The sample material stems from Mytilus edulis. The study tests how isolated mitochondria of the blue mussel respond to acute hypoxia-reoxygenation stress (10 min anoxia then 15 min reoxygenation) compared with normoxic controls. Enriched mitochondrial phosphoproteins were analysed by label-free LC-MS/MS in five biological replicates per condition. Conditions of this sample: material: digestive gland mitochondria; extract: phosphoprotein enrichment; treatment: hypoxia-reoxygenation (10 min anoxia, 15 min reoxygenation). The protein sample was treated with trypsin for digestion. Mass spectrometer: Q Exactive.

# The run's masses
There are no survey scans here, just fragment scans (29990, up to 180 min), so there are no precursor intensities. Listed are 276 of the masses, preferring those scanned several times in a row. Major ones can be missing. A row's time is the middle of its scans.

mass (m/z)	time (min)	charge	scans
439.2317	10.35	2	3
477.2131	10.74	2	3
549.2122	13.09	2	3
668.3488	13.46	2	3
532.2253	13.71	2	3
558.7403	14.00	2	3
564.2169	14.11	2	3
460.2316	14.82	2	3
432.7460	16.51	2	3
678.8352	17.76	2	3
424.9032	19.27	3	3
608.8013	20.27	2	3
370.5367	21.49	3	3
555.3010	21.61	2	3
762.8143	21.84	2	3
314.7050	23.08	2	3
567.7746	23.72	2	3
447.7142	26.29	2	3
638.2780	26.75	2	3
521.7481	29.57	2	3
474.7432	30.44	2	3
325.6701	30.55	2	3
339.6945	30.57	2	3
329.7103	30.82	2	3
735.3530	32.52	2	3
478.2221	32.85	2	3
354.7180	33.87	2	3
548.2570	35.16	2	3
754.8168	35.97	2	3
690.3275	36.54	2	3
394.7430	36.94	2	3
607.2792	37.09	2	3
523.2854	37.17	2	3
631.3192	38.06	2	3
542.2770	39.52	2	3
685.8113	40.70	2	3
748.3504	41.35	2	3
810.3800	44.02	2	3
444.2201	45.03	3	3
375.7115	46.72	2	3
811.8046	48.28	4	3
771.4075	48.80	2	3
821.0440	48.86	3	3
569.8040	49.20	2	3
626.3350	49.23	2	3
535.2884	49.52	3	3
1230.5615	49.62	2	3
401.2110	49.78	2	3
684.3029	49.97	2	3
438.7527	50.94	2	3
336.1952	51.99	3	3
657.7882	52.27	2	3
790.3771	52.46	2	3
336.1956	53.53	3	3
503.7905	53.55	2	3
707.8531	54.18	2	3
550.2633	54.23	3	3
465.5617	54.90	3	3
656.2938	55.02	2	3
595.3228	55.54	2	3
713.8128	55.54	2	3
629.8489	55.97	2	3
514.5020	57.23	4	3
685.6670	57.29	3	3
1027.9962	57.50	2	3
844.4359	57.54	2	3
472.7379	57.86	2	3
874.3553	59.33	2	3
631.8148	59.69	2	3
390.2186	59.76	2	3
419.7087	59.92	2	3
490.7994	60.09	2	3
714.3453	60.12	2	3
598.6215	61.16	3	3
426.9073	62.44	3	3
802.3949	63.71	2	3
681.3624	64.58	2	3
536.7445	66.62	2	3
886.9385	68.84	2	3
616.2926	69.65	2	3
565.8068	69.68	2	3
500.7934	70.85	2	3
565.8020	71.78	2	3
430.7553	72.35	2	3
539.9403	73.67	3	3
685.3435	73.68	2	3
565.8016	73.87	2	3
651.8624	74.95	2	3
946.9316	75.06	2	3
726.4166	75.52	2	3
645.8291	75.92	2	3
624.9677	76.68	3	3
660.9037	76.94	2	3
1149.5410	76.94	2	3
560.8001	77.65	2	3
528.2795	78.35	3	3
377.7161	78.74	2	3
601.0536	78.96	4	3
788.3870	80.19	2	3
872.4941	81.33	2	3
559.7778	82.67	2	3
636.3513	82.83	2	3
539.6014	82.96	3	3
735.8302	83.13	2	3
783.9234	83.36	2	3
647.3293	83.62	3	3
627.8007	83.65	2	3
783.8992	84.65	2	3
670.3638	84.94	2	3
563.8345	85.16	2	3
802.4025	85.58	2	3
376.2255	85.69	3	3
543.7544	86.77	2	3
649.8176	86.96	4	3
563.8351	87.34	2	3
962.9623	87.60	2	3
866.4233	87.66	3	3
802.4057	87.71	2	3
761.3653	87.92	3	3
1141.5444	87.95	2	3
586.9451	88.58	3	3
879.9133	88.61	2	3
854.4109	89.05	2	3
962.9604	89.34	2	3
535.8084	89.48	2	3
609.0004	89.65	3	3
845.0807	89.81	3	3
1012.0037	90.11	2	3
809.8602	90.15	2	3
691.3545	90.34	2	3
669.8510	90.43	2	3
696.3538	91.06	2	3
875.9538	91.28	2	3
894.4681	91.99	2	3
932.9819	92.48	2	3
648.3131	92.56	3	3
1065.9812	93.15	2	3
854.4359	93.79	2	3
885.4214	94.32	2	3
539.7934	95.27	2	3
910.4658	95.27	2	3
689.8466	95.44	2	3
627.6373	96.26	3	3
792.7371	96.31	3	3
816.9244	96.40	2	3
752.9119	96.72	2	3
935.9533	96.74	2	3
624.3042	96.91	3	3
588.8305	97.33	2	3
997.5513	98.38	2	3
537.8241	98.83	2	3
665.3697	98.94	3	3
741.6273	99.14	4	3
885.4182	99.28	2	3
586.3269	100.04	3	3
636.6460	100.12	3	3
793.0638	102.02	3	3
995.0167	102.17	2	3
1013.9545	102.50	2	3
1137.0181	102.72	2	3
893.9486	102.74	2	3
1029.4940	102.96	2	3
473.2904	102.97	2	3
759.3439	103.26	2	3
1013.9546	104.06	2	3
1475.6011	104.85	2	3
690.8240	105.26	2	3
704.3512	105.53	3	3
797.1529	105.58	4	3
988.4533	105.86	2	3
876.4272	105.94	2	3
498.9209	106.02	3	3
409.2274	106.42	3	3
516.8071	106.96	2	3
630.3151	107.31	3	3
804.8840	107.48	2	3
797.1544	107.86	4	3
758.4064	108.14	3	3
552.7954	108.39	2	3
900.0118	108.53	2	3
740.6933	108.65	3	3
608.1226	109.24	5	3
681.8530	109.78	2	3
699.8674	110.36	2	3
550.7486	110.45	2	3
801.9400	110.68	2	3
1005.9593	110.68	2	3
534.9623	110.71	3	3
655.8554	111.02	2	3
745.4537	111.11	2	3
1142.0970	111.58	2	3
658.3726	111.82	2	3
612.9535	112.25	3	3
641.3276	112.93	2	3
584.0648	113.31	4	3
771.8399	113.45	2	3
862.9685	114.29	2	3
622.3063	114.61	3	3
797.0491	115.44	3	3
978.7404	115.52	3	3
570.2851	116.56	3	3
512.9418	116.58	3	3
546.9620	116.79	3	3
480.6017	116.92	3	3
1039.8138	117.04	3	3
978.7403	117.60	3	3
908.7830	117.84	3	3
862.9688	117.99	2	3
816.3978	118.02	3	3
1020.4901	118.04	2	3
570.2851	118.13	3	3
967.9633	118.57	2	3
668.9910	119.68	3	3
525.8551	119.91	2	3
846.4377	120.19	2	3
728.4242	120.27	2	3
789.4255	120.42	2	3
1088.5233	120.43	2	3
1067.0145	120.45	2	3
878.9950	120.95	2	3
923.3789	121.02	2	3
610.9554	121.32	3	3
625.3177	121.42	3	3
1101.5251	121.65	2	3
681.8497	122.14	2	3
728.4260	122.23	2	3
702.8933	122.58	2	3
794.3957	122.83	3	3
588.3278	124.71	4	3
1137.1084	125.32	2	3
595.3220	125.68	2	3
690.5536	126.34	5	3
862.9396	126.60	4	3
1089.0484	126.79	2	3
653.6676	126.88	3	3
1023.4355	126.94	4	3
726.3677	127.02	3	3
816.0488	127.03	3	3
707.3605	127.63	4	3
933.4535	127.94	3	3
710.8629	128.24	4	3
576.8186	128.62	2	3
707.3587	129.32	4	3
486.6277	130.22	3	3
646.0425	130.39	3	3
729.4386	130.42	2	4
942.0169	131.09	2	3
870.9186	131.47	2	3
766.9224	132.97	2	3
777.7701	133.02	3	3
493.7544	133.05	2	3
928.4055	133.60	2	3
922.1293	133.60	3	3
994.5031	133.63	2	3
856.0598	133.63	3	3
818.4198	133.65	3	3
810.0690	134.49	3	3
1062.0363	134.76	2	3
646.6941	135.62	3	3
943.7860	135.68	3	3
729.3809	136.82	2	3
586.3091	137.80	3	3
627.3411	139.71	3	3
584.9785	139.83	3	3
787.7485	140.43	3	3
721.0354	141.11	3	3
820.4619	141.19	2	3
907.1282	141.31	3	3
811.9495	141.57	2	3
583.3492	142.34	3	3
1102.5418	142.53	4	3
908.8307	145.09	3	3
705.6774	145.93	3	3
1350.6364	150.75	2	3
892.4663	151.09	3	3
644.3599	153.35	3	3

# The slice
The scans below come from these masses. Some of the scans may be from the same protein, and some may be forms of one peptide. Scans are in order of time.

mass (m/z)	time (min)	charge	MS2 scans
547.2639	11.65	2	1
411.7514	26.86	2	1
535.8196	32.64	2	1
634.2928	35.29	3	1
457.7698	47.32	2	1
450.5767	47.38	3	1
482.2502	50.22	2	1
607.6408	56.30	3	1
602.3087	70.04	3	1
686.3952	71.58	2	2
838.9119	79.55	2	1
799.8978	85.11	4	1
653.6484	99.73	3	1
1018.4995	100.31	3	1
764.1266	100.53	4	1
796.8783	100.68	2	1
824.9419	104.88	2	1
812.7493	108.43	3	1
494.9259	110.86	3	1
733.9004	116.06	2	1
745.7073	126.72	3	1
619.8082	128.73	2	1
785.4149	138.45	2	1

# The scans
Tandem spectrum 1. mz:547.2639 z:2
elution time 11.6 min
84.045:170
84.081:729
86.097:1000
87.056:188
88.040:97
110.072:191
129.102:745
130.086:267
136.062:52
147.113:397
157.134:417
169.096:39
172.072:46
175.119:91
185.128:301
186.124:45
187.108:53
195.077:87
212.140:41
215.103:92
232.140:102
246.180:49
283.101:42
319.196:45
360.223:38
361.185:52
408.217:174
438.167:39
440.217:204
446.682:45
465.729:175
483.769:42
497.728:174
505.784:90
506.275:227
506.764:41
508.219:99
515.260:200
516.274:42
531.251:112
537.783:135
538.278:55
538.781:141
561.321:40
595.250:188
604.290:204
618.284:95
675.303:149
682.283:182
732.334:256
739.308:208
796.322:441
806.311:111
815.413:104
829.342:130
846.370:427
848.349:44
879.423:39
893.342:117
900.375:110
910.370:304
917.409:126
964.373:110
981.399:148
Assignments: 147.11 = y1 +K, 246.18 = y2 +V, 360.22 = y3 +N, 604.29 = y5 +DE, 879.42 = y7 +M[Oxidation]K, 440.22 = y7²⁺, 497.73 = y8²⁺ +D, 215.10 = b2 +VD, 848.35 = b7, 129.10 = y1-H2O, 130.09 = y1-NH3, 408.22 = y7-CH4SO²⁺, 465.73 = y8-CH4SO²⁺, 187.11 = a2, 515.26 = p-CH4SO²⁺, 84.05 = Imm-E-H2O, 84.08 = Imm-K-NH3, 87.06 = Imm-N, 88.04 = Imm-D
Candidate: VDM[Oxidation]KDENVK
Assignment confidence: 0.90

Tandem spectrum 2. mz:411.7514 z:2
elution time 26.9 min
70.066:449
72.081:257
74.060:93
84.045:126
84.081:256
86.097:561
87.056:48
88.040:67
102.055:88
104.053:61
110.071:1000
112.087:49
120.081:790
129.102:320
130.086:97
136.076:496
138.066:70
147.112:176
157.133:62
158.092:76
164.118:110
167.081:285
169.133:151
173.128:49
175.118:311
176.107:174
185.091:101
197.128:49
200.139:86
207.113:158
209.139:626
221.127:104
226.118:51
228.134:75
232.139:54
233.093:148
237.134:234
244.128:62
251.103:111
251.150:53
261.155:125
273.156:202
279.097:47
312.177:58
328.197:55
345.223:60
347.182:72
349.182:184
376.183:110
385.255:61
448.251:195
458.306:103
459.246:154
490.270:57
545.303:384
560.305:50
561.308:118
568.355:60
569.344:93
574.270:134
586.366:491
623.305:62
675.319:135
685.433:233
Assignments: 175.12 = y1 +R, 232.14 = y2 +G, 345.22 = y3 +L, 458.31 = y4 +I, 586.37 = y5 +Q, 685.43 = y6 +V, 237.13 = b2 +HV, 158.09 = y1-NH3, 328.20 = y3-NH3, 569.34 = y5-NH3, 347.18 = b3-H2O, 209.14 = a2, 72.08 = Imm-V, 84.05 = Imm-Q-NH3, 86.10 = Imm-L/I, 110.07 = Imm-H, 112.09 = Imm-R-NH3
Candidate: HVQILGR
Assignment confidence: 0.99

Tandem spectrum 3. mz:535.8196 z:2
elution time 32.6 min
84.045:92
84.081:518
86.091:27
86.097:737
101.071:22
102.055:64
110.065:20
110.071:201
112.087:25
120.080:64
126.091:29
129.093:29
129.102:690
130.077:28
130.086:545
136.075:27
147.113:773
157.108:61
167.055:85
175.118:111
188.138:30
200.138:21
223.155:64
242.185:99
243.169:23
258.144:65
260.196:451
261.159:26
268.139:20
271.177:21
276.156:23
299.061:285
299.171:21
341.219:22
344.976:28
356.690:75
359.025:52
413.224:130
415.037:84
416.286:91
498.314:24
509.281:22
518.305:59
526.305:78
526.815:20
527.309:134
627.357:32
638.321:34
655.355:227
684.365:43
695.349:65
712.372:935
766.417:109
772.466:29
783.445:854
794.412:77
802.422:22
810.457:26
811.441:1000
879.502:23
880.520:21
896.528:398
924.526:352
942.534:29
Assignments: 147.11 = y1 +K, 260.20 = y2 +L, 416.29 = y4 +GV, 413.22 = b3 +RQQ, 526.31 = b4 +L, 655.36 = b5 +E, 712.37 = b6 +G, 356.69 = b6²⁺, 811.44 = b7 +V, 924.53 = b8 +L, 129.10 = y1-H2O, 130.09 = y1-NH3, 242.19 = y2-H2O, 243.17 = y2-NH3, 268.14 = b2-NH3, 509.28 = b4-NH3, 638.32 = b5-NH3, 695.35 = b6-NH3, 794.41 = b7-NH3, 498.31 = a4, 627.36 = a5, 783.45 = a7, 896.53 = a8, 526.82 = p-H2O²⁺, 527.31 = p-NH3²⁺, 84.05 = Imm-E-H2O, 84.08 = Imm-K-NH3, 86.10 = Imm-L/I, 101.07 = Imm-Q, 102.06 = Imm-E, 112.09 = Imm-R-NH3
Candidate: RQQLEGVLK
Assignment confidence: 0.99

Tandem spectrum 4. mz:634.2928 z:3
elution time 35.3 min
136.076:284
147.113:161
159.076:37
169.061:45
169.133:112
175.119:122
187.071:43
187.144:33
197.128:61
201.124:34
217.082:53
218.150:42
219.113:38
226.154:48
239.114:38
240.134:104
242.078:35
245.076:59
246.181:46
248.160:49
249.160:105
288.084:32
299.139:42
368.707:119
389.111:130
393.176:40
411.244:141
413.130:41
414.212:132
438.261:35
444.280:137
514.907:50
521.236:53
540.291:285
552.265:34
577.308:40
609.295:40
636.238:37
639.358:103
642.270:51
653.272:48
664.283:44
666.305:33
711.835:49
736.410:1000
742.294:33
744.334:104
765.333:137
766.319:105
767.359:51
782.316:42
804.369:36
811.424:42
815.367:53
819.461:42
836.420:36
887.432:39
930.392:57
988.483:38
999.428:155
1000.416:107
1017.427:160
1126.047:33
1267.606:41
Assignments: 175.12 = y1 +R, 411.24 = y3 +HV, 540.29 = y4 +E, 639.36 = y5 +V, 736.41 = y6 +P, 368.71 = y6²⁺, 414.21 = b3 +YLH, 744.33 = b6 +TND, 815.37 = b7 +A, 930.39 = b8 +D, 1017.43 = b9 +S, 999.43 = b9-H2O, 249.16 = a2, 159.08 = DA-CO internal, 169.13 = PV-CO internal, 187.07 = DA internal, 197.13 = PV internal, 239.11 = HT internal, 136.08 = Imm-Y
Candidate: YLHTNDADSM[Oxidation]PVEHVR as its M+1 isotope
Assignment confidence: 0.99

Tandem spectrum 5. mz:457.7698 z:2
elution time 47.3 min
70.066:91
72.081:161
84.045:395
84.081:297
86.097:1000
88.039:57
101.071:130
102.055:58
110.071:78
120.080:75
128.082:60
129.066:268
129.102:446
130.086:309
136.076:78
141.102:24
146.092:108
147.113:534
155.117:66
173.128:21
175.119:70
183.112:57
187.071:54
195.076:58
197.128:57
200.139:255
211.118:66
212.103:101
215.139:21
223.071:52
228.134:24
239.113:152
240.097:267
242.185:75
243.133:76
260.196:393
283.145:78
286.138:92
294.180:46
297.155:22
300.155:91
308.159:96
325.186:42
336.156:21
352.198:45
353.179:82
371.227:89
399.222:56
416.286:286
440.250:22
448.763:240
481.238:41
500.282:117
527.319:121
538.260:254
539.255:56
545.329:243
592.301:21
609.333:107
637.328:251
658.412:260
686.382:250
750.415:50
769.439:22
Against scan 3, this peptide measures about 156.10 Da lighter. Shared peaks include that scan's y1, y2 and y4.
Assignments: 147.11 = y1 +K, 260.20 = y2 +L, 416.29 = y4 +GV, 545.33 = y5 +E, 658.41 = y6 +L, 129.10 = y1-H2O, 130.09 = y1-NH3, 242.19 = y2-H2O, 527.32 = y5-H2O, 769.44 = y7-NH3, 239.11 = b2-H2O, 240.10 = b2-NH3, 352.20 = b3-H2O, 353.18 = b3-NH3, 481.24 = b4-H2O, 538.26 = b5-H2O, 637.33 = b6-H2O, 750.42 = b7-H2O, 101.07 = a1, 448.76 = p-H2O²⁺, 187.07 = EG internal, 215.14 = LE-CO internal, 243.13 = LE internal, 286.14 = EGV internal, 300.16 = LEG internal, 399.22 = LEGV internal, 72.08 = Imm-V, 84.05 = Imm-E-H2O, 84.08 = Imm-K-NH3, 86.10 = Imm-L/I, 102.06 = Imm-E
Candidate: QQLEGVLK
Assignment confidence: 0.99

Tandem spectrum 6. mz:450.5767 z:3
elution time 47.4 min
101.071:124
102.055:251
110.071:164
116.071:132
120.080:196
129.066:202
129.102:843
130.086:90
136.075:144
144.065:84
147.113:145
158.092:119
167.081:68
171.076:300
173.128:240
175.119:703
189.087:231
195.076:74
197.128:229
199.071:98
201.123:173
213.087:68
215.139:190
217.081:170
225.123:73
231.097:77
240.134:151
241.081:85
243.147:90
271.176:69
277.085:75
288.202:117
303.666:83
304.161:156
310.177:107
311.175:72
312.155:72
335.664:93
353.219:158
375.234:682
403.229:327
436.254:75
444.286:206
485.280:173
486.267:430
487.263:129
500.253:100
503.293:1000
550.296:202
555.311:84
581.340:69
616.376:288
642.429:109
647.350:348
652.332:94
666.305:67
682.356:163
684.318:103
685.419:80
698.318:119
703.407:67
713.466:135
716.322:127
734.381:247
Assignments: 175.12 = y1 +R, 288.20 = y2 +I, 375.23 = y3 +S, 503.29 = y4 +Q, 616.38 = y5 +L, 703.41 = y6 +S, 158.09 = y1-NH3, 271.18 = y2-NH3, 485.28 = y4-H2O, 486.27 = y4-NH3, 243.15 = y4-H2O²⁺, 225.12 = b2-H2O, 353.22 = b3-H2O, 500.25 = b4-H2O, 716.32 = b6-H2O, 102.06 = a1, 215.14 = a2, 101.07 = Imm-Q
Candidate: ELKM[Oxidation]ESLQSIR
Assignment confidence: 0.99
Further peaks fit a co-eluting peptide: EEVEKSPFVER/3 at m/z 450.23, with 304.16 = y2, 403.23 = y3, 550.30 = y4, 647.35 = y5, 734.38 = y6

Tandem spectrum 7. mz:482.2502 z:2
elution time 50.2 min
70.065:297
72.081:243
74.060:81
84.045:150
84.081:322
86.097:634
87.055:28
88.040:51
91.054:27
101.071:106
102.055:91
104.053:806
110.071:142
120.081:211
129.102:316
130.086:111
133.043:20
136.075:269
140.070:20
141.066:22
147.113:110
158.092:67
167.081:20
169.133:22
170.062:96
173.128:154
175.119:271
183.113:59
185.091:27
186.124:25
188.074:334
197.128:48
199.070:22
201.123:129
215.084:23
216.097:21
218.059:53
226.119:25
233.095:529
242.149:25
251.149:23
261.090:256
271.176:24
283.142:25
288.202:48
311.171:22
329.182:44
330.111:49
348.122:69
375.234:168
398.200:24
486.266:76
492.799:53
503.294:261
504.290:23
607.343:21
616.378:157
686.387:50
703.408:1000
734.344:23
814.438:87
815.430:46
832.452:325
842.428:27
Relative to scan 6, this peptide measures about 386.22 Da lighter. Shared peaks include that scan's y1, y2, y3, y4, y5 and y6.
Assignments: 175.12 = y1 +R, 288.20 = y2 +I, 375.23 = y3 +S, 503.29 = y4 +Q, 616.38 = y5 +L, 703.41 = y6 +S, 832.45 = y7 +E, 261.09 = b2 +ME, 348.12 = b3 +S, 158.09 = y1-NH3, 271.18 = y2-NH3, 486.27 = y4-NH3, 686.39 = y6-NH3, 814.44 = y7-H2O, 815.43 = y7-NH3, 330.11 = b3-H2O, 233.10 = a2, 173.13 = SL-CO internal, 183.11 = SL-H2O internal, 201.12 = SL internal, 216.10 = QS internal, 242.15 = LQ internal, 311.17 = SLQ-H2O internal, 329.18 = SLQ internal, 84.05 = Imm-E-H2O, 86.10 = Imm-L/I, 101.07 = Imm-Q, 102.06 = Imm-E, 104.05 = Imm-M
Candidate: MESLQSIR
Assignment confidence: 0.99

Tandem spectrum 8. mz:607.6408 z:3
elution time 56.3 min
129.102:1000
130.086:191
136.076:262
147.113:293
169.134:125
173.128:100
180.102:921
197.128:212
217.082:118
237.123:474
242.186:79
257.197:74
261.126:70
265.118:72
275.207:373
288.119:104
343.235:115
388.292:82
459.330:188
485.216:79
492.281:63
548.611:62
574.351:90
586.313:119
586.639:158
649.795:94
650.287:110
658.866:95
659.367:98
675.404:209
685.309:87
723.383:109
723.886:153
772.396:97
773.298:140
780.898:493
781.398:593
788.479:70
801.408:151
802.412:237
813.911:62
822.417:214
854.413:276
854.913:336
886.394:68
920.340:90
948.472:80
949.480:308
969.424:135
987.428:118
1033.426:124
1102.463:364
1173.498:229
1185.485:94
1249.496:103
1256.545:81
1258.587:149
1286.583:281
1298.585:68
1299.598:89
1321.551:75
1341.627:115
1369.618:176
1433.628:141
Assignments: 147.11 = y1 +K, 275.21 = y2 +K, 388.29 = y3 +L, 459.33 = y4 +A, 574.35 = y5 +D, 675.40 = y6 +T, 788.48 = y7 +I, 658.87 = y11²⁺, 723.38 = y12²⁺ +E, 780.90 = y13²⁺ +D, 854.41 = y14²⁺ +M[Oxidation], 261.13 = b2 +LM[Oxidation], 1033.43 = b8, 1433.63 = b12, 129.10 = y1-H2O, 130.09 = y1-NH3, 257.20 = y2-H2O, 822.42 = y14-CH4SO²⁺, 197.13 = b2-CH4SO, 969.42 = b8-CH4SO, 1298.59 = b11-CH4SO, 1369.62 = b12-CH4SO, 288.12 = TDA internal, 659.37 = y11²⁺ iso1, 723.89 = y12²⁺ iso1, 781.40 = y13²⁺ iso1, 854.91 = y14²⁺ iso1, 1299.60 = b11-CH4SO iso1
Candidate: LM[Oxidation]DENREEITDALKK
Assignment confidence: 0.99

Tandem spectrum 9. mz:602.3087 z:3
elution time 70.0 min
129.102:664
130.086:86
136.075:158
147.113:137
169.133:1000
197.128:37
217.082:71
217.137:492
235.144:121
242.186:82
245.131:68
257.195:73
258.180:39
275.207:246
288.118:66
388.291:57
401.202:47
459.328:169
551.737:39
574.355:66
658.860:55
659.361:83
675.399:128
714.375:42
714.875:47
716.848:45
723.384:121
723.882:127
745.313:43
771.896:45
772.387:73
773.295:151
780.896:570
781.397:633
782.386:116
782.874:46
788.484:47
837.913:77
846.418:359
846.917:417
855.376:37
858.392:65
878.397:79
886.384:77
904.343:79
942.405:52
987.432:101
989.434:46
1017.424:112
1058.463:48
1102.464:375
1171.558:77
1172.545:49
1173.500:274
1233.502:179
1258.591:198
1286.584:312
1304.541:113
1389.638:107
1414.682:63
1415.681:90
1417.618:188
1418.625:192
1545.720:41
Relative to scan 8, the neutral mass is about 16.00 Da lighter. Recurring here: that scan's y3, y4, y5, y6, y7, y11²⁺, y12²⁺ and y13²⁺. Moved by the same mass, divided by the ion's charge: scan 8's b2 to 245.13, b8 to 1017.42, b12 to 1417.62, y14²⁺ to 846.42.
Assignments: 147.11 = y1 +K, 275.21 = y2 +K, 388.29 = y3 +L, 459.33 = y4 +A, 574.36 = y5 +D, 675.40 = y6 +T, 788.48 = y7 +I, 658.86 = y11²⁺, 723.38 = y12²⁺ +E, 780.90 = y13²⁺ +D, 846.42 = y14²⁺ +M, 245.13 = b2 +LM, 1017.42 = b8, 1417.62 = b12, 129.10 = y1-H2O, 130.09 = y1-NH3, 257.20 = y2-H2O, 258.18 = y2-NH3, 714.38 = y12-H2O²⁺, 771.90 = y13-H2O²⁺, 772.39 = y13-NH3²⁺, 217.14 = a2, 989.43 = a8, 288.12 = TDA internal, 401.20 = ITDA internal, 659.36 = y11²⁺ iso1, 714.88 = y12-H2O²⁺ iso1, 723.88 = y12²⁺ iso1, 781.40 = y13²⁺ iso1, 846.92 = y14²⁺ iso1, 1418.63 = b12 iso1
Candidate: LMDENREEITDALKK
Assignment confidence: 0.99

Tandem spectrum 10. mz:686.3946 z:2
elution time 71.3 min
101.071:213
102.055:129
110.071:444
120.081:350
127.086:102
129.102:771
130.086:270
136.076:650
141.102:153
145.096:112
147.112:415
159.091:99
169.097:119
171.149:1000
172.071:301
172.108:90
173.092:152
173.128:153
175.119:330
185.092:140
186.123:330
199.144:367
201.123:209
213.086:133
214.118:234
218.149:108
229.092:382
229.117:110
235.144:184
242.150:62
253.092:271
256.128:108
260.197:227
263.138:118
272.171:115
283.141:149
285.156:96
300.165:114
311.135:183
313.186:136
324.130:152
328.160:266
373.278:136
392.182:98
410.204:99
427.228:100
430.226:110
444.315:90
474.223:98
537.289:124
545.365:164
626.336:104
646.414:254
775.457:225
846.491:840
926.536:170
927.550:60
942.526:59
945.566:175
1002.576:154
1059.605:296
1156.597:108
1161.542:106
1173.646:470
Assignments: 147.11 = y1 +K, 260.20 = y2 +L, 373.28 = y3 +L, 444.32 = y4 +A, 545.37 = y5 +T, 646.41 = y6 +T, 775.46 = y7 +E, 846.49 = y8 +A, 945.57 = y9 +V, 1002.58 = y10 +G, 1059.61 = y11 +G, 1173.65 = y12 +N, 199.14 = b2 +VV, 313.19 = b3 +N, 427.23 = b5 +GG, 129.10 = y1-H2O, 130.09 = y1-NH3, 927.55 = y9-H2O, 410.20 = b5-NH3, 171.15 = a2, 214.12 = GGV internal, 229.09 = NGG internal, 285.16 = GGVA internal, 328.16 = VNGG internal, 102.06 = Imm-E
Candidate: VVNGGVAETTALLK
Assignment confidence: 0.99

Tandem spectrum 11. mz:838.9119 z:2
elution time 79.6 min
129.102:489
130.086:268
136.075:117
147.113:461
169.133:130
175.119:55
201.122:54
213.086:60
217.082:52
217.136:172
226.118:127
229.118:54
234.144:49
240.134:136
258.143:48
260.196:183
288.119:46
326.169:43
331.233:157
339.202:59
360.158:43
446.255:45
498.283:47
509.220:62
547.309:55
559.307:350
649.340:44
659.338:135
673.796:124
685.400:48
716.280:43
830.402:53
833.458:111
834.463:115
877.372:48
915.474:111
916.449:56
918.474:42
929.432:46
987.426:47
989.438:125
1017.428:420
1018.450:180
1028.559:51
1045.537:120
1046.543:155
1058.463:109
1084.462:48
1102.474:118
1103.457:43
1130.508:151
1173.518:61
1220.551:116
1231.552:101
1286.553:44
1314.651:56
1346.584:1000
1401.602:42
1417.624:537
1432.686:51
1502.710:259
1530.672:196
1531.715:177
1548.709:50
Against scan 9, this peptide measures about 128.10 Da lighter. Shared peaks include that scan's b8, b12 and y1. Moved by the same mass, divided by the ion's charge: that scan's y3 to 260.20 (y2 here), y4 to 331.23 (y3 here), y5 to 446.26 (y4 here), y6 to 547.31 (y5 here), y12²⁺ to 659.34 (y11²⁺ here).
Assignments: 147.11 = y1 +K, 260.20 = y2 +L, 331.23 = y3 +A, 446.26 = y4 +D, 547.31 = y5 +T, 918.47 = y8 +EEI, 659.34 = y11²⁺ +ENR, 1432.69 = y12 +D, 360.16 = b3 +LMD, 1017.43 = b8, 509.22 = b8²⁺, 1130.51 = b9 +I, 1231.55 = b10 +T, 1346.58 = b11 +D, 673.80 = b11²⁺, 1417.62 = b12 +A, 129.10 = y1-H2O, 130.09 = y1-NH3, 217.14 = a2, 989.44 = a8, 830.40 = p-NH3²⁺, 217.08 = TD internal, 288.12 = TDA internal
Candidate: LMDENREEITDALK
Assignment confidence: 0.99

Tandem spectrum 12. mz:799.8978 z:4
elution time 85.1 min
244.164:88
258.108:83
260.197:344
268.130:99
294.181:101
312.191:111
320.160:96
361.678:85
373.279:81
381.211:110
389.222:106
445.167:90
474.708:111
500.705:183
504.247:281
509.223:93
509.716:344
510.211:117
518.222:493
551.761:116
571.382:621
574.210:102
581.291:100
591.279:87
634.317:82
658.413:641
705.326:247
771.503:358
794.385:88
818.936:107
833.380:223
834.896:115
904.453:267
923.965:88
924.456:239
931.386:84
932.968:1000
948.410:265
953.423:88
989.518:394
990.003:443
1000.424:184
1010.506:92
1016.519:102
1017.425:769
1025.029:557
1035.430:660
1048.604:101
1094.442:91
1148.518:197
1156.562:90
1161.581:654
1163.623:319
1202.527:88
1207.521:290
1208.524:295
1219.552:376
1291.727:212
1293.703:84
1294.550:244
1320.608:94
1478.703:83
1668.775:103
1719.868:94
Assignments: 260.20 = y2 +LK, 373.28 = y3 +I, 571.38 = y5 +PT, 658.41 = y6 +S, 771.50 = y7 +I, 1048.60 = y9 +NY, 1163.62 = y10 +D, 1291.73 = y11 +K, 904.45 = y16²⁺, 932.97 = y17²⁺ +G, 989.52 = y18²⁺ +I, 1025.03 = y19²⁺ +A, 389.22 = b3 +KM[Oxidation]I, 504.25 = b4 +D, 591.28 = b5 +S, 705.33 = b6 +N, 833.38 = b7 +Q, 948.41 = b8 +D, 474.71 = b8²⁺, 1035.43 = b9 +S, 518.22 = b9²⁺, 1148.52 = b10 +I, 1219.55 = b11 +A, 953.42 = b18²⁺, 923.97 = y17-H2O²⁺, 924.46 = y17-NH3²⁺, 1016.52 = y19-NH3²⁺, 931.39 = b8-NH3, 1017.43 = b9-H2O, 509.22 = b9-H2O²⁺, 509.72 = b9-NH3²⁺, 1202.53 = b11-NH3, 294.18 = PTI-H2O internal, 312.19 = PTI internal, 445.17 = DSNQ internal
Candidate: KM[Oxidation]IDSNQDSIAIGGDTNEKDNYISPTILK
Assignment confidence: 0.99

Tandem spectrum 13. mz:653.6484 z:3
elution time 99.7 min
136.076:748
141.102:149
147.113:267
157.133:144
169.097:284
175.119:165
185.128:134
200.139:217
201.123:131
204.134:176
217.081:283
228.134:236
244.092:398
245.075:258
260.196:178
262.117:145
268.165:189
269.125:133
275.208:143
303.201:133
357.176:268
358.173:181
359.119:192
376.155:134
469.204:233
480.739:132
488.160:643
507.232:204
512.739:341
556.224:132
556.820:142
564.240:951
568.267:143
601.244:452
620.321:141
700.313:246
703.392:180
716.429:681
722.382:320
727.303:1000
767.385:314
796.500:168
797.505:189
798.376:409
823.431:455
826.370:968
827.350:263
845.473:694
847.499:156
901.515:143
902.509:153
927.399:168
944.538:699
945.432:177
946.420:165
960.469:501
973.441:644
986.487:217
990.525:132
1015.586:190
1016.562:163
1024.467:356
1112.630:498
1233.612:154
Assignments: 147.11 = y1 +K, 204.13 = y2 +G, 303.20 = y3 +V, 722.38 = y7, 823.43 = y8 +T, 986.49 = y9 +Y, 564.24 = b4, 727.30 = b5 +Y, 826.37 = b6 +V, 973.44 = b7 +F, 269.13 = b2-NH3, 798.38 = a6, 469.20 = FYTG internal, 136.08 = Imm-Y
Candidate: ERYDYVFYTGNTFVGK
Assignment confidence: 0.99

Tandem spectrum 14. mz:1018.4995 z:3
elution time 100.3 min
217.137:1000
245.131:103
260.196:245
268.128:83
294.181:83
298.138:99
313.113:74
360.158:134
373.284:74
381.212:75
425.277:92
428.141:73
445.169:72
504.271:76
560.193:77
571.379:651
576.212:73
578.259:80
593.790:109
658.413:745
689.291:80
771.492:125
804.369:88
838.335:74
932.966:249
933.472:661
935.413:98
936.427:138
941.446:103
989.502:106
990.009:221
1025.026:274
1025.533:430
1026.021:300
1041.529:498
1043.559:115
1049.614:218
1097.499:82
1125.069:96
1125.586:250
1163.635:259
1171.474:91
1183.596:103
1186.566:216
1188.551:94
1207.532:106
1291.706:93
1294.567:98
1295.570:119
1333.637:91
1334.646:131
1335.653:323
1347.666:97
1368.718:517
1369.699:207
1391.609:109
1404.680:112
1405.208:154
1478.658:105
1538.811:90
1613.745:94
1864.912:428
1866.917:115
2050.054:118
Assignments: 260.20 = y2 +LK, 373.28 = y3 +I, 571.38 = y5 +PT, 658.41 = y6 +S, 771.49 = y7 +I, 1163.64 = y10 +DNY, 1864.91 = y17, 932.97 = y17²⁺, 989.50 = y18²⁺ +I, 1025.03 = y19²⁺ +A, 1404.68 = y26²⁺, 245.13 = b2 +MI, 360.16 = b3 +D, 689.29 = b6 +SNQ, 1188.55 = b11, 936.43 = b18-H2O²⁺, 217.14 = a2, 425.28 = PTIL internal, 445.17 = DSNQ internal, 933.47 = y17²⁺ iso1, 990.01 = y18²⁺ iso1, 1025.53 = y19²⁺ iso1
Candidate: MIDSNQDSIAIGGDTNEKDNYISPTILK as its M+1 isotope
Assignment confidence: 0.99

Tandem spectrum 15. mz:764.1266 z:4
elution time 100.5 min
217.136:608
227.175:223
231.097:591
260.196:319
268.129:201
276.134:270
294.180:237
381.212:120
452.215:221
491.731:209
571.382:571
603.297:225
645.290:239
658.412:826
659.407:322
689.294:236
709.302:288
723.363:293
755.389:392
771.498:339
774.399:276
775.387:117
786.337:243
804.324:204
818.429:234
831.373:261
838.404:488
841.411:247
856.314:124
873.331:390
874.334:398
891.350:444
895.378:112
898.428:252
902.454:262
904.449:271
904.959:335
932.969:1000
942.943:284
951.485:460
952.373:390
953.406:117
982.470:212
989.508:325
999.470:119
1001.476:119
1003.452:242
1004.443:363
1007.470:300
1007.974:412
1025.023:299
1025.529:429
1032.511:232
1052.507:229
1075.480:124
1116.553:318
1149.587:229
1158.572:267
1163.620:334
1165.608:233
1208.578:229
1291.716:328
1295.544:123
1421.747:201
Assignments: 260.20 = y2 +LK, 571.38 = y5 +PTI, 658.41 = y6 +S, 771.50 = y7 +I, 1163.62 = y10 +DNY, 1291.72 = y11 +K, 818.43 = y14²⁺ +TNE, 904.45 = y16²⁺ +GD, 603.30 = y16³⁺, 932.97 = y17²⁺ +G, 989.51 = y18²⁺ +I, 1025.02 = y19²⁺ +A, 689.29 = b6, 804.32 = b7 +D, 891.35 = b8 +S, 1004.44 = b9 +I, 1075.48 = b10 +A, 1116.55 = y21-NH3²⁺, 873.33 = b8-H2O, 874.33 = b8-NH3, 217.14 = a2, 227.18 = IL internal, 1025.53 = y19²⁺ iso1
Candidate: MIDSNQDSIAIGGDTNEKDNYISPTILK as its M+1 isotope
Assignment confidence: 0.99

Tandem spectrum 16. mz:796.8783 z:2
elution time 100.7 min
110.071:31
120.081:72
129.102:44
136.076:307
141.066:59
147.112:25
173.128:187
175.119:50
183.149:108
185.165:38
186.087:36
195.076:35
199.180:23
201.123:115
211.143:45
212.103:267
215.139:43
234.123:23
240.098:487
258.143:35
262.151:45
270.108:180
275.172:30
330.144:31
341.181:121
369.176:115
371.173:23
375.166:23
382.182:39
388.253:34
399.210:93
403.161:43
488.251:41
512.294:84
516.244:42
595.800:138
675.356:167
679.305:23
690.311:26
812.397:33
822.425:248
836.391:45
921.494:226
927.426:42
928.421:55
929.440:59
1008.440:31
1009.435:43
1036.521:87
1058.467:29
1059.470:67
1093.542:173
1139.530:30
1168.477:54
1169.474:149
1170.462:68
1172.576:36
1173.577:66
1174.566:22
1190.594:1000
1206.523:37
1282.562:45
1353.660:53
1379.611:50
Assignments: 147.11 = y1 +K, 275.17 = y2 +Q, 388.25 = y3 +I, 812.40 = y6 +TC[Carbamidomethyl]Y, 927.43 = y7 +D, 1058.47 = y8 +M, 201.12 = b2 +SL, 129.10 = y1-H2O, 258.14 = y2-NH3, 369.18 = b4-NH3, 516.24 = b5-NH3, 173.13 = a2, 120.08 = Imm-F, 136.08 = Imm-Y, 1059.47 = y8 iso1
Candidate: SLANFMDTC[Carbamidomethyl]YIQK as its M+2 isotope
Assignment confidence: 0.85
Lower-ranked matches: something else, probability 0.15

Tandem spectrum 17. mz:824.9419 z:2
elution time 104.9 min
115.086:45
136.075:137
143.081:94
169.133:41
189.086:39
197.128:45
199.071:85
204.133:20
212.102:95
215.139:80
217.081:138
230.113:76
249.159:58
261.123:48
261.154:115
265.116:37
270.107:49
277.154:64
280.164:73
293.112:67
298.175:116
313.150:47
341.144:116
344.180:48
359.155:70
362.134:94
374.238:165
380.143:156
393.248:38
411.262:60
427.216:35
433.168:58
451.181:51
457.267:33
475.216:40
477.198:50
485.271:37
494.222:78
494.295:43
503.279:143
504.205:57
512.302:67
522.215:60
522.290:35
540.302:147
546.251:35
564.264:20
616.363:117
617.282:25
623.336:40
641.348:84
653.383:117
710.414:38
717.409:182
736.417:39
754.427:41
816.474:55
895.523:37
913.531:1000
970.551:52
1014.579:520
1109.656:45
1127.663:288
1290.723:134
Assignments: 204.13 = y2 +GK, 261.15 = y3 +G, 374.24 = y4 +L, 503.28 = y5 +E, 616.36 = y6 +L, 717.41 = y7 +T, 816.47 = y8 +V, 913.53 = y9 +P, 457.27 = y9²⁺, 1014.58 = y10 +T, 1127.66 = y11 +L, 1290.72 = y12 +Y, 143.08 = b2 +AA, 230.11 = b3 +S, 359.16 = b4 +E, 522.22 = b5 +Y, 485.27 = y5-H2O, 895.52 = y9-H2O, 1109.66 = y11-H2O, 212.10 = b3-H2O, 341.14 = b4-H2O, 504.21 = b5-H2O, 115.09 = a2, 494.22 = a5, 169.13 = PV-CO internal, 189.09 = SE-CO internal, 197.13 = PV internal, 199.07 = SE-H2O internal, 215.14 = LT internal, 217.08 = SE internal, 249.16 = YL-CO internal, 265.12 = EY-CO internal, 277.15 = YL internal, 280.16 = TPV-H2O internal, 293.11 = EY internal, 298.18 = TPV internal, 344.18 = TLE internal, 362.13 = SEY-H2O internal, 380.14 = SEY internal, 451.18 = ASEY internal, 540.30 = PVTLE internal, 653.38 = PVTLEL internal, 136.08 = Imm-Y
Candidate: AASEYLTPVTLELGGK
Assignment confidence: 0.99

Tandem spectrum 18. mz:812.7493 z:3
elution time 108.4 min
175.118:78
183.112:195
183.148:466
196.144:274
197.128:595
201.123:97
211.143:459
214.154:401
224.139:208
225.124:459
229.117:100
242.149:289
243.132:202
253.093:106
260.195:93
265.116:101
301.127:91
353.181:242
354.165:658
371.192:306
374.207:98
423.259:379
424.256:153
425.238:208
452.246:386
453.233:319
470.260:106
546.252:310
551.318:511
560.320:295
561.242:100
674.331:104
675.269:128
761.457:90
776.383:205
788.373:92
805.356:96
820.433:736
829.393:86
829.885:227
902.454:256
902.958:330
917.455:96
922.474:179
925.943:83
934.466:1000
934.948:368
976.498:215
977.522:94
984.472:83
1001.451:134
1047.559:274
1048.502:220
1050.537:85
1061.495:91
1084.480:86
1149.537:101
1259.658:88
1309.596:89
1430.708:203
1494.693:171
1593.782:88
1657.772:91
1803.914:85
Assignments: 260.20 = y2 +IK, 423.26 = y3 +Y, 560.32 = y4 +H, 820.43 = y6 +PY, 934.47 = y7 +N, 1047.56 = y8 +I, 1494.69 = y12, 1657.77 = y13 +Y, 829.39 = y13²⁺, 242.15 = b2 +QL, 371.19 = b3 +E, 470.26 = b4 +V, 917.46 = y7-NH3, 1430.71 = y12-CH4SO, 1803.91 = y15-CH4SO, 925.94 = y15-NH3²⁺, 224.14 = b2-H2O, 225.12 = b2-NH3, 353.18 = b3-H2O, 354.17 = b3-NH3, 452.25 = b4-H2O, 453.23 = b4-NH3, 551.32 = b5-H2O, 761.46 = b7-H2O, 214.15 = a2, 183.15 = PL-CO internal, 197.13 = VP internal, 201.12 = EV-CO internal, 211.14 = PL internal, 229.12 = EV internal, 243.13 = LE internal, 301.13 = YH internal, 374.21 = PLY internal, 425.24 = EVVP internal, 546.25 = PLYGD internal, 561.24 = PYHY internal, 674.33 = PYHYI internal
Candidate: QLEVVPLYGDM[Oxidation]QINPYHYIK
Assignment confidence: 0.99

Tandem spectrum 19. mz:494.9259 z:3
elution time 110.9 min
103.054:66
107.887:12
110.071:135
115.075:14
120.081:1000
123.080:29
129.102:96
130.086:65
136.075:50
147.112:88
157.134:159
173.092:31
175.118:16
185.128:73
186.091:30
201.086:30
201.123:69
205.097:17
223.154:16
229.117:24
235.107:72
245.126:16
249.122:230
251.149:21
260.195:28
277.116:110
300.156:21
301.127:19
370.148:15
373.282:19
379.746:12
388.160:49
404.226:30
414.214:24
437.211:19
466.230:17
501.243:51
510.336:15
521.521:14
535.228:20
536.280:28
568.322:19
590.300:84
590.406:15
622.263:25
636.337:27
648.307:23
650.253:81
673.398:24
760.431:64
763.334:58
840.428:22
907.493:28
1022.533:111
Assignments: 147.11 = y1 +K, 260.20 = y2 +L, 373.28 = y3 +I, 510.34 = y4 +H, 673.40 = y5 +Y, 760.43 = y6 +S, 907.49 = y7 +F, 1022.53 = y8 +D, 277.12 = b2 +FE, 129.10 = y1-H2O, 130.09 = y1-NH3, 249.12 = a2, 157.13 = AL-CO internal, 173.09 = EA-CO internal, 185.13 = AL internal, 201.09 = EA internal, 201.12 = LD-CO internal, 223.15 = HI-CO internal, 229.12 = LD internal, 235.11 = FS internal, 251.15 = HI internal, 300.16 = ALD internal, 301.13 = YH internal, 370.15 = SYH-H2O internal, 388.16 = SYH internal, 414.21 = YHI internal, 501.24 = SYHI internal, 535.23 = FSYH internal, 110.07 = Imm-H, 120.08 = Imm-F, 136.08 = Imm-Y
Candidate: FEALDFSYHILK
Assignment confidence: 0.99

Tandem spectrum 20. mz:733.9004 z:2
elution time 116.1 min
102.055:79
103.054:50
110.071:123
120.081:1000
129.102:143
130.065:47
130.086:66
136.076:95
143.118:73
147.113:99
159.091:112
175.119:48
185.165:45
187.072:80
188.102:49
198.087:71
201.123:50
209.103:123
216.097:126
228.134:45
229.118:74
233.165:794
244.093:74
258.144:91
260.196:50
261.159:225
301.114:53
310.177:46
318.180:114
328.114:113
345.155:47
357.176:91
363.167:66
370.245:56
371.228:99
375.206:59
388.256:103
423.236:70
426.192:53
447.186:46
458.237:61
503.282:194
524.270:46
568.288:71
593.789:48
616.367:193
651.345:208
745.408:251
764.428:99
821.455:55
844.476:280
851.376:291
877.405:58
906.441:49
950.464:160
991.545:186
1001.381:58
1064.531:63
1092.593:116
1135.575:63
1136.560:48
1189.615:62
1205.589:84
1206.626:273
Assignments: 147.11 = y1 +K, 260.20 = y2 +L, 388.26 = y3 +Q, 503.28 = y4 +D, 616.37 = y5 +L, 745.41 = y6 +E, 844.48 = y7 +V, 991.55 = y8 +F, 1092.59 = y9 +T, 1206.63 = y10 +N, 261.16 = b2 +FI, 375.21 = b3 +N, 129.10 = y1-H2O, 130.09 = y1-NH3, 370.25 = y3-H2O, 371.23 = y3-NH3, 1189.62 = y10-NH3, 458.24 = b4-H2O, 233.17 = a2, 188.10 = NT-CO internal, 198.09 = NT-H2O internal, 201.12 = VE-CO internal, 216.10 = NT internal, 228.13 = IN internal, 229.12 = VE internal, 244.09 = DQ internal, 345.16 = NTF-H2O internal, 357.18 = LDQ internal, 363.17 = NTF internal, 102.06 = Imm-E, 120.08 = Imm-F
Candidate: FINTFVELDQLK
Assignment confidence: 0.99
Further peaks fit a co-eluting peptide: HATIIDIGENAIVPDDFTEK/3 at m/z 733.37, with 209.10 = b2, 423.24 = b4, 524.27 = y4, 651.35 = b6, 764.43 = b7, 821.46 = b8, 851.38 = y7, 1064.53 = b10, 1135.58 = b11

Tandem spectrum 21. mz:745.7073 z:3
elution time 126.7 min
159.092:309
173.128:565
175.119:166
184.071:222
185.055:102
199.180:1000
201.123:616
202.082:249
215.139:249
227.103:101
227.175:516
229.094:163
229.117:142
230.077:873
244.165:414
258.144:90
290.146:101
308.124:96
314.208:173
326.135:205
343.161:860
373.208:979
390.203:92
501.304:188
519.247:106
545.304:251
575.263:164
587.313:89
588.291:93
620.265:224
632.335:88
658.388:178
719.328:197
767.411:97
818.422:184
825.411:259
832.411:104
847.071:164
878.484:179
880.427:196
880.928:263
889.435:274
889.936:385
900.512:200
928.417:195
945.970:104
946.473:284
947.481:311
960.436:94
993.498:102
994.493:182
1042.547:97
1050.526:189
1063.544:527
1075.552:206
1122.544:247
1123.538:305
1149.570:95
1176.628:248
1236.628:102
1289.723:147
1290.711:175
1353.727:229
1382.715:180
Assignments: 373.21 = y3 +PEK, 501.30 = y4 +K, 632.34 = y5 +M, 818.42 = y6 +W, 947.48 = y7 +E, 1075.55 = y8 +K, 889.44 = y14²⁺, 945.97 = y15²⁺ +I, 230.08 = b2 +ND, 343.16 = b3 +L, 258.14 = y2-H2O, 880.43 = y14-H2O²⁺, 880.93 = y14-NH3²⁺, 993.50 = y16-H2O²⁺, 326.14 = b3-NH3, 202.08 = a2, 575.26 = KEWM internal, 159.09 = Imm-W, 889.94 = y14²⁺ iso1, 946.47 = y15²⁺ iso1
Candidate: NDLIETMNNLKEWMKPEK as its M+2 isotope
Assignment confidence: 0.90
Lower-ranked matches: NDLIETMN[Deamidated]NLKEWMKPEK as its M+1 isotope, probability 0.05
Either deamidation, or the instrument picked a heavier isotope.

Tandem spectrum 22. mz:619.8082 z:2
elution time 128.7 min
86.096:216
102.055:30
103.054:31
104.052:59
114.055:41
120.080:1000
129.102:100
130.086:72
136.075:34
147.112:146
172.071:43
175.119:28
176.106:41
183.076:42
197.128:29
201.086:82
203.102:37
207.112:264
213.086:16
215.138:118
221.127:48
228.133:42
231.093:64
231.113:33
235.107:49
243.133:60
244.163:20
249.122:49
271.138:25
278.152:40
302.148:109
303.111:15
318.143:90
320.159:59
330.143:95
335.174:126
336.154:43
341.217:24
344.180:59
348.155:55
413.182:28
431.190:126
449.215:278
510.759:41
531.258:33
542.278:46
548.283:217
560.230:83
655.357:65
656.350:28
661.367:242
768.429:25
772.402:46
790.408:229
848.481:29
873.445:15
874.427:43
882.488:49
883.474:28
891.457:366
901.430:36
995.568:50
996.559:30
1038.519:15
Assignments: 147.11 = y1 +K, 278.15 = y2 +M, 335.17 = y3 +G, 449.22 = y4 +N, 548.28 = y5 +V, 661.37 = y6 +L, 891.46 = y8 +TE, 1038.52 = y9 +F, 114.06 = b1 +[Acetyl]-A, 201.09 = b2 +S, 348.16 = b3 +F, 129.10 = y1-H2O, 130.09 = y1-NH3, 318.14 = y3-NH3, 531.26 = y5-NH3, 873.45 = y8-H2O, 874.43 = y8-NH3, 510.76 = y9-H2O²⁺, 183.08 = b2-H2O, 330.14 = b3-H2O, 431.19 = b4-H2O, 560.23 = b5-H2O, 320.16 = a3, 172.07 = NG internal, 207.11 = SF-CO internal, 215.14 = EL-CO internal, 221.13 = FT-CO internal, 231.11 = FT-H2O internal, 235.11 = SF internal, 243.13 = EL internal, 249.12 = FT internal, 271.14 = VNG internal, 303.11 = NGM internal, 336.15 = SFT internal, 344.18 = TEL internal, 86.10 = Imm-L/I, 102.06 = Imm-E, 104.05 = Imm-M, 120.08 = Imm-F
Candidate: [Acetyl]-ASFTELVNGMK
Assignment confidence: 0.99

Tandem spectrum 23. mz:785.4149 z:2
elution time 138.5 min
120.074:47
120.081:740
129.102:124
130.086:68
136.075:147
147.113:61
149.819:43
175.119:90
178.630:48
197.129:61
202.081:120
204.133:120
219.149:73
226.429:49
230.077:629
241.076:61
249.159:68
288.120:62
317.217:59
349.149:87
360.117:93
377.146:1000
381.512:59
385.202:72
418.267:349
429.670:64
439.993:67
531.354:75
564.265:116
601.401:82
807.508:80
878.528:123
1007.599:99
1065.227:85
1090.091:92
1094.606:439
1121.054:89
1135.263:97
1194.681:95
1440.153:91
Assignments: 147.11 = y1 +K, 204.13 = y2 +G, 317.22 = y3 +L, 418.27 = y4 +T, 531.35 = y5 +L, 878.53 = y8 +AYL, 1094.61 = y10 +SE, 230.08 = b2 +ND, 377.15 = b3 +F, 129.10 = y1-H2O, 130.09 = y1-NH3, 360.12 = b3-NH3, 202.08 = a2, 349.15 = a3, 288.12 = SEA internal, 120.08 = Imm-F, 136.08 = Imm-Y
Candidate: NDFVSEAYLLTLGK
Assignment confidence: 0.99

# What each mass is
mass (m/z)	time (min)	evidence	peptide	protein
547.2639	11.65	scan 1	VDM[Oxidation]KDENVK	CYRIA/CYRIB Rac1 binding domain-containing protein (A0A8S3QVK3)
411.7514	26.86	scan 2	HVQILGR	CYRIA/CYRIB Rac1 binding domain-containing protein (A0A8S3QVK3)
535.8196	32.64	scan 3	RQQLEGVLK	Aldehyde dehydrogenase (A0A8S3PSQ1)
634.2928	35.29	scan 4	YLHTNDADSM[Oxidation]PVEHVR as its M+1 isotope	CYRIA/CYRIB Rac1 binding domain-containing protein (A0A8S3QVK3)
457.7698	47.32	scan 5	QQLEGVLK	Aldehyde dehydrogenase (A0A8S3PSQ1)
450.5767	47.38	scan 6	ELKM[Oxidation]ESLQSIR	Aldehyde dehydrogenase (A0A8S3PSQ1)
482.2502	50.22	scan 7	MESLQSIR	Aldehyde dehydrogenase (A0A8S3PSQ1)
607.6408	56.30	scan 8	LM[Oxidation]DENREEITDALKK	Aldehyde dehydrogenase (A0A8S3PSQ1)
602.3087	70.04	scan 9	LMDENREEITDALKK	Aldehyde dehydrogenase (A0A8S3PSQ1)
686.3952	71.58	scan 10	VVNGGVAETTALLK	Aldehyde dehydrogenase (A0A8S3PSQ1)
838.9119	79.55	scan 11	LMDENREEITDALK	Aldehyde dehydrogenase (A0A8S3PSQ1)
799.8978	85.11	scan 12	KM[Oxidation]IDSNQDSIAIGGDTNEKDNYISPTILK	Aldehyde dehydrogenase (A0A8S3PSQ1)
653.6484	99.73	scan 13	ERYDYVFYTGNTFVGK	Aldehyde dehydrogenase (A0A8S3PSQ1)
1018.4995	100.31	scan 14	MIDSNQDSIAIGGDTNEKDNYISPTILK as its M+1 isotope	Aldehyde dehydrogenase (A0A8S3PSQ1)
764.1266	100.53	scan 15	MIDSNQDSIAIGGDTNEKDNYISPTILK as its M+1 isotope	Aldehyde dehydrogenase (A0A8S3PSQ1)
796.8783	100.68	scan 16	SLANFMDTC[Carbamidomethyl]YIQK as its M+2 isotope	Aldehyde dehydrogenase (A0A8S3PSQ1)
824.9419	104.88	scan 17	AASEYLTPVTLELGGK	Aldehyde dehydrogenase (A0A8S3PSQ1)
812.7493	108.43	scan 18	QLEVVPLYGDM[Oxidation]QINPYHYIK	CYRIA/CYRIB Rac1 binding domain-containing protein (A0A8S3QVK3)
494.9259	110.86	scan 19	FEALDFSYHILK	CYRIA/CYRIB Rac1 binding domain-containing protein (A0A8S3QVK3)
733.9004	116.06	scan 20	FINTFVELDQLK	CYRIA/CYRIB Rac1 binding domain-containing protein (A0A8S3QVK3)
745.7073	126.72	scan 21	NDLIETMNNLKEWMKPEK as its M+2 isotope	Aldehyde dehydrogenase (A0A8S3PSQ1)
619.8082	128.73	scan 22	[Acetyl]-ASFTELVNGMK	Aldehyde dehydrogenase (A0A8S3PSQ1)
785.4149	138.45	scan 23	NDFVSEAYLLTLGK	CYRIA/CYRIB Rac1 binding domain-containing protein (A0A8S3QVK3)

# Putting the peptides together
- Scans 1, 2, 4, 18, 19, 20 and 23: 7 peptides of CYRIA/CYRIB Rac1 binding domain-containing protein (MEDL_13095, A0A8S3QVK3). These scans cover residues 461-486, 612-631, 1002-1008, 1431-1442, 1446-1454 and 1482-1497 of its 1511 residues.
- Scans 3, 5, 6, 7, 8, 9, 10, 11, 12, 13, 14, 15, 16, 17, 21 and 22: 14 peptides of Aldehyde dehydrogenase (MEDL_233, A0A8S3PSQ1). These scans cover residues 2-12, 27-50, 69-86, 90-102, 204-233, 238-253, 328-356 and 466-476 of its 532 residues.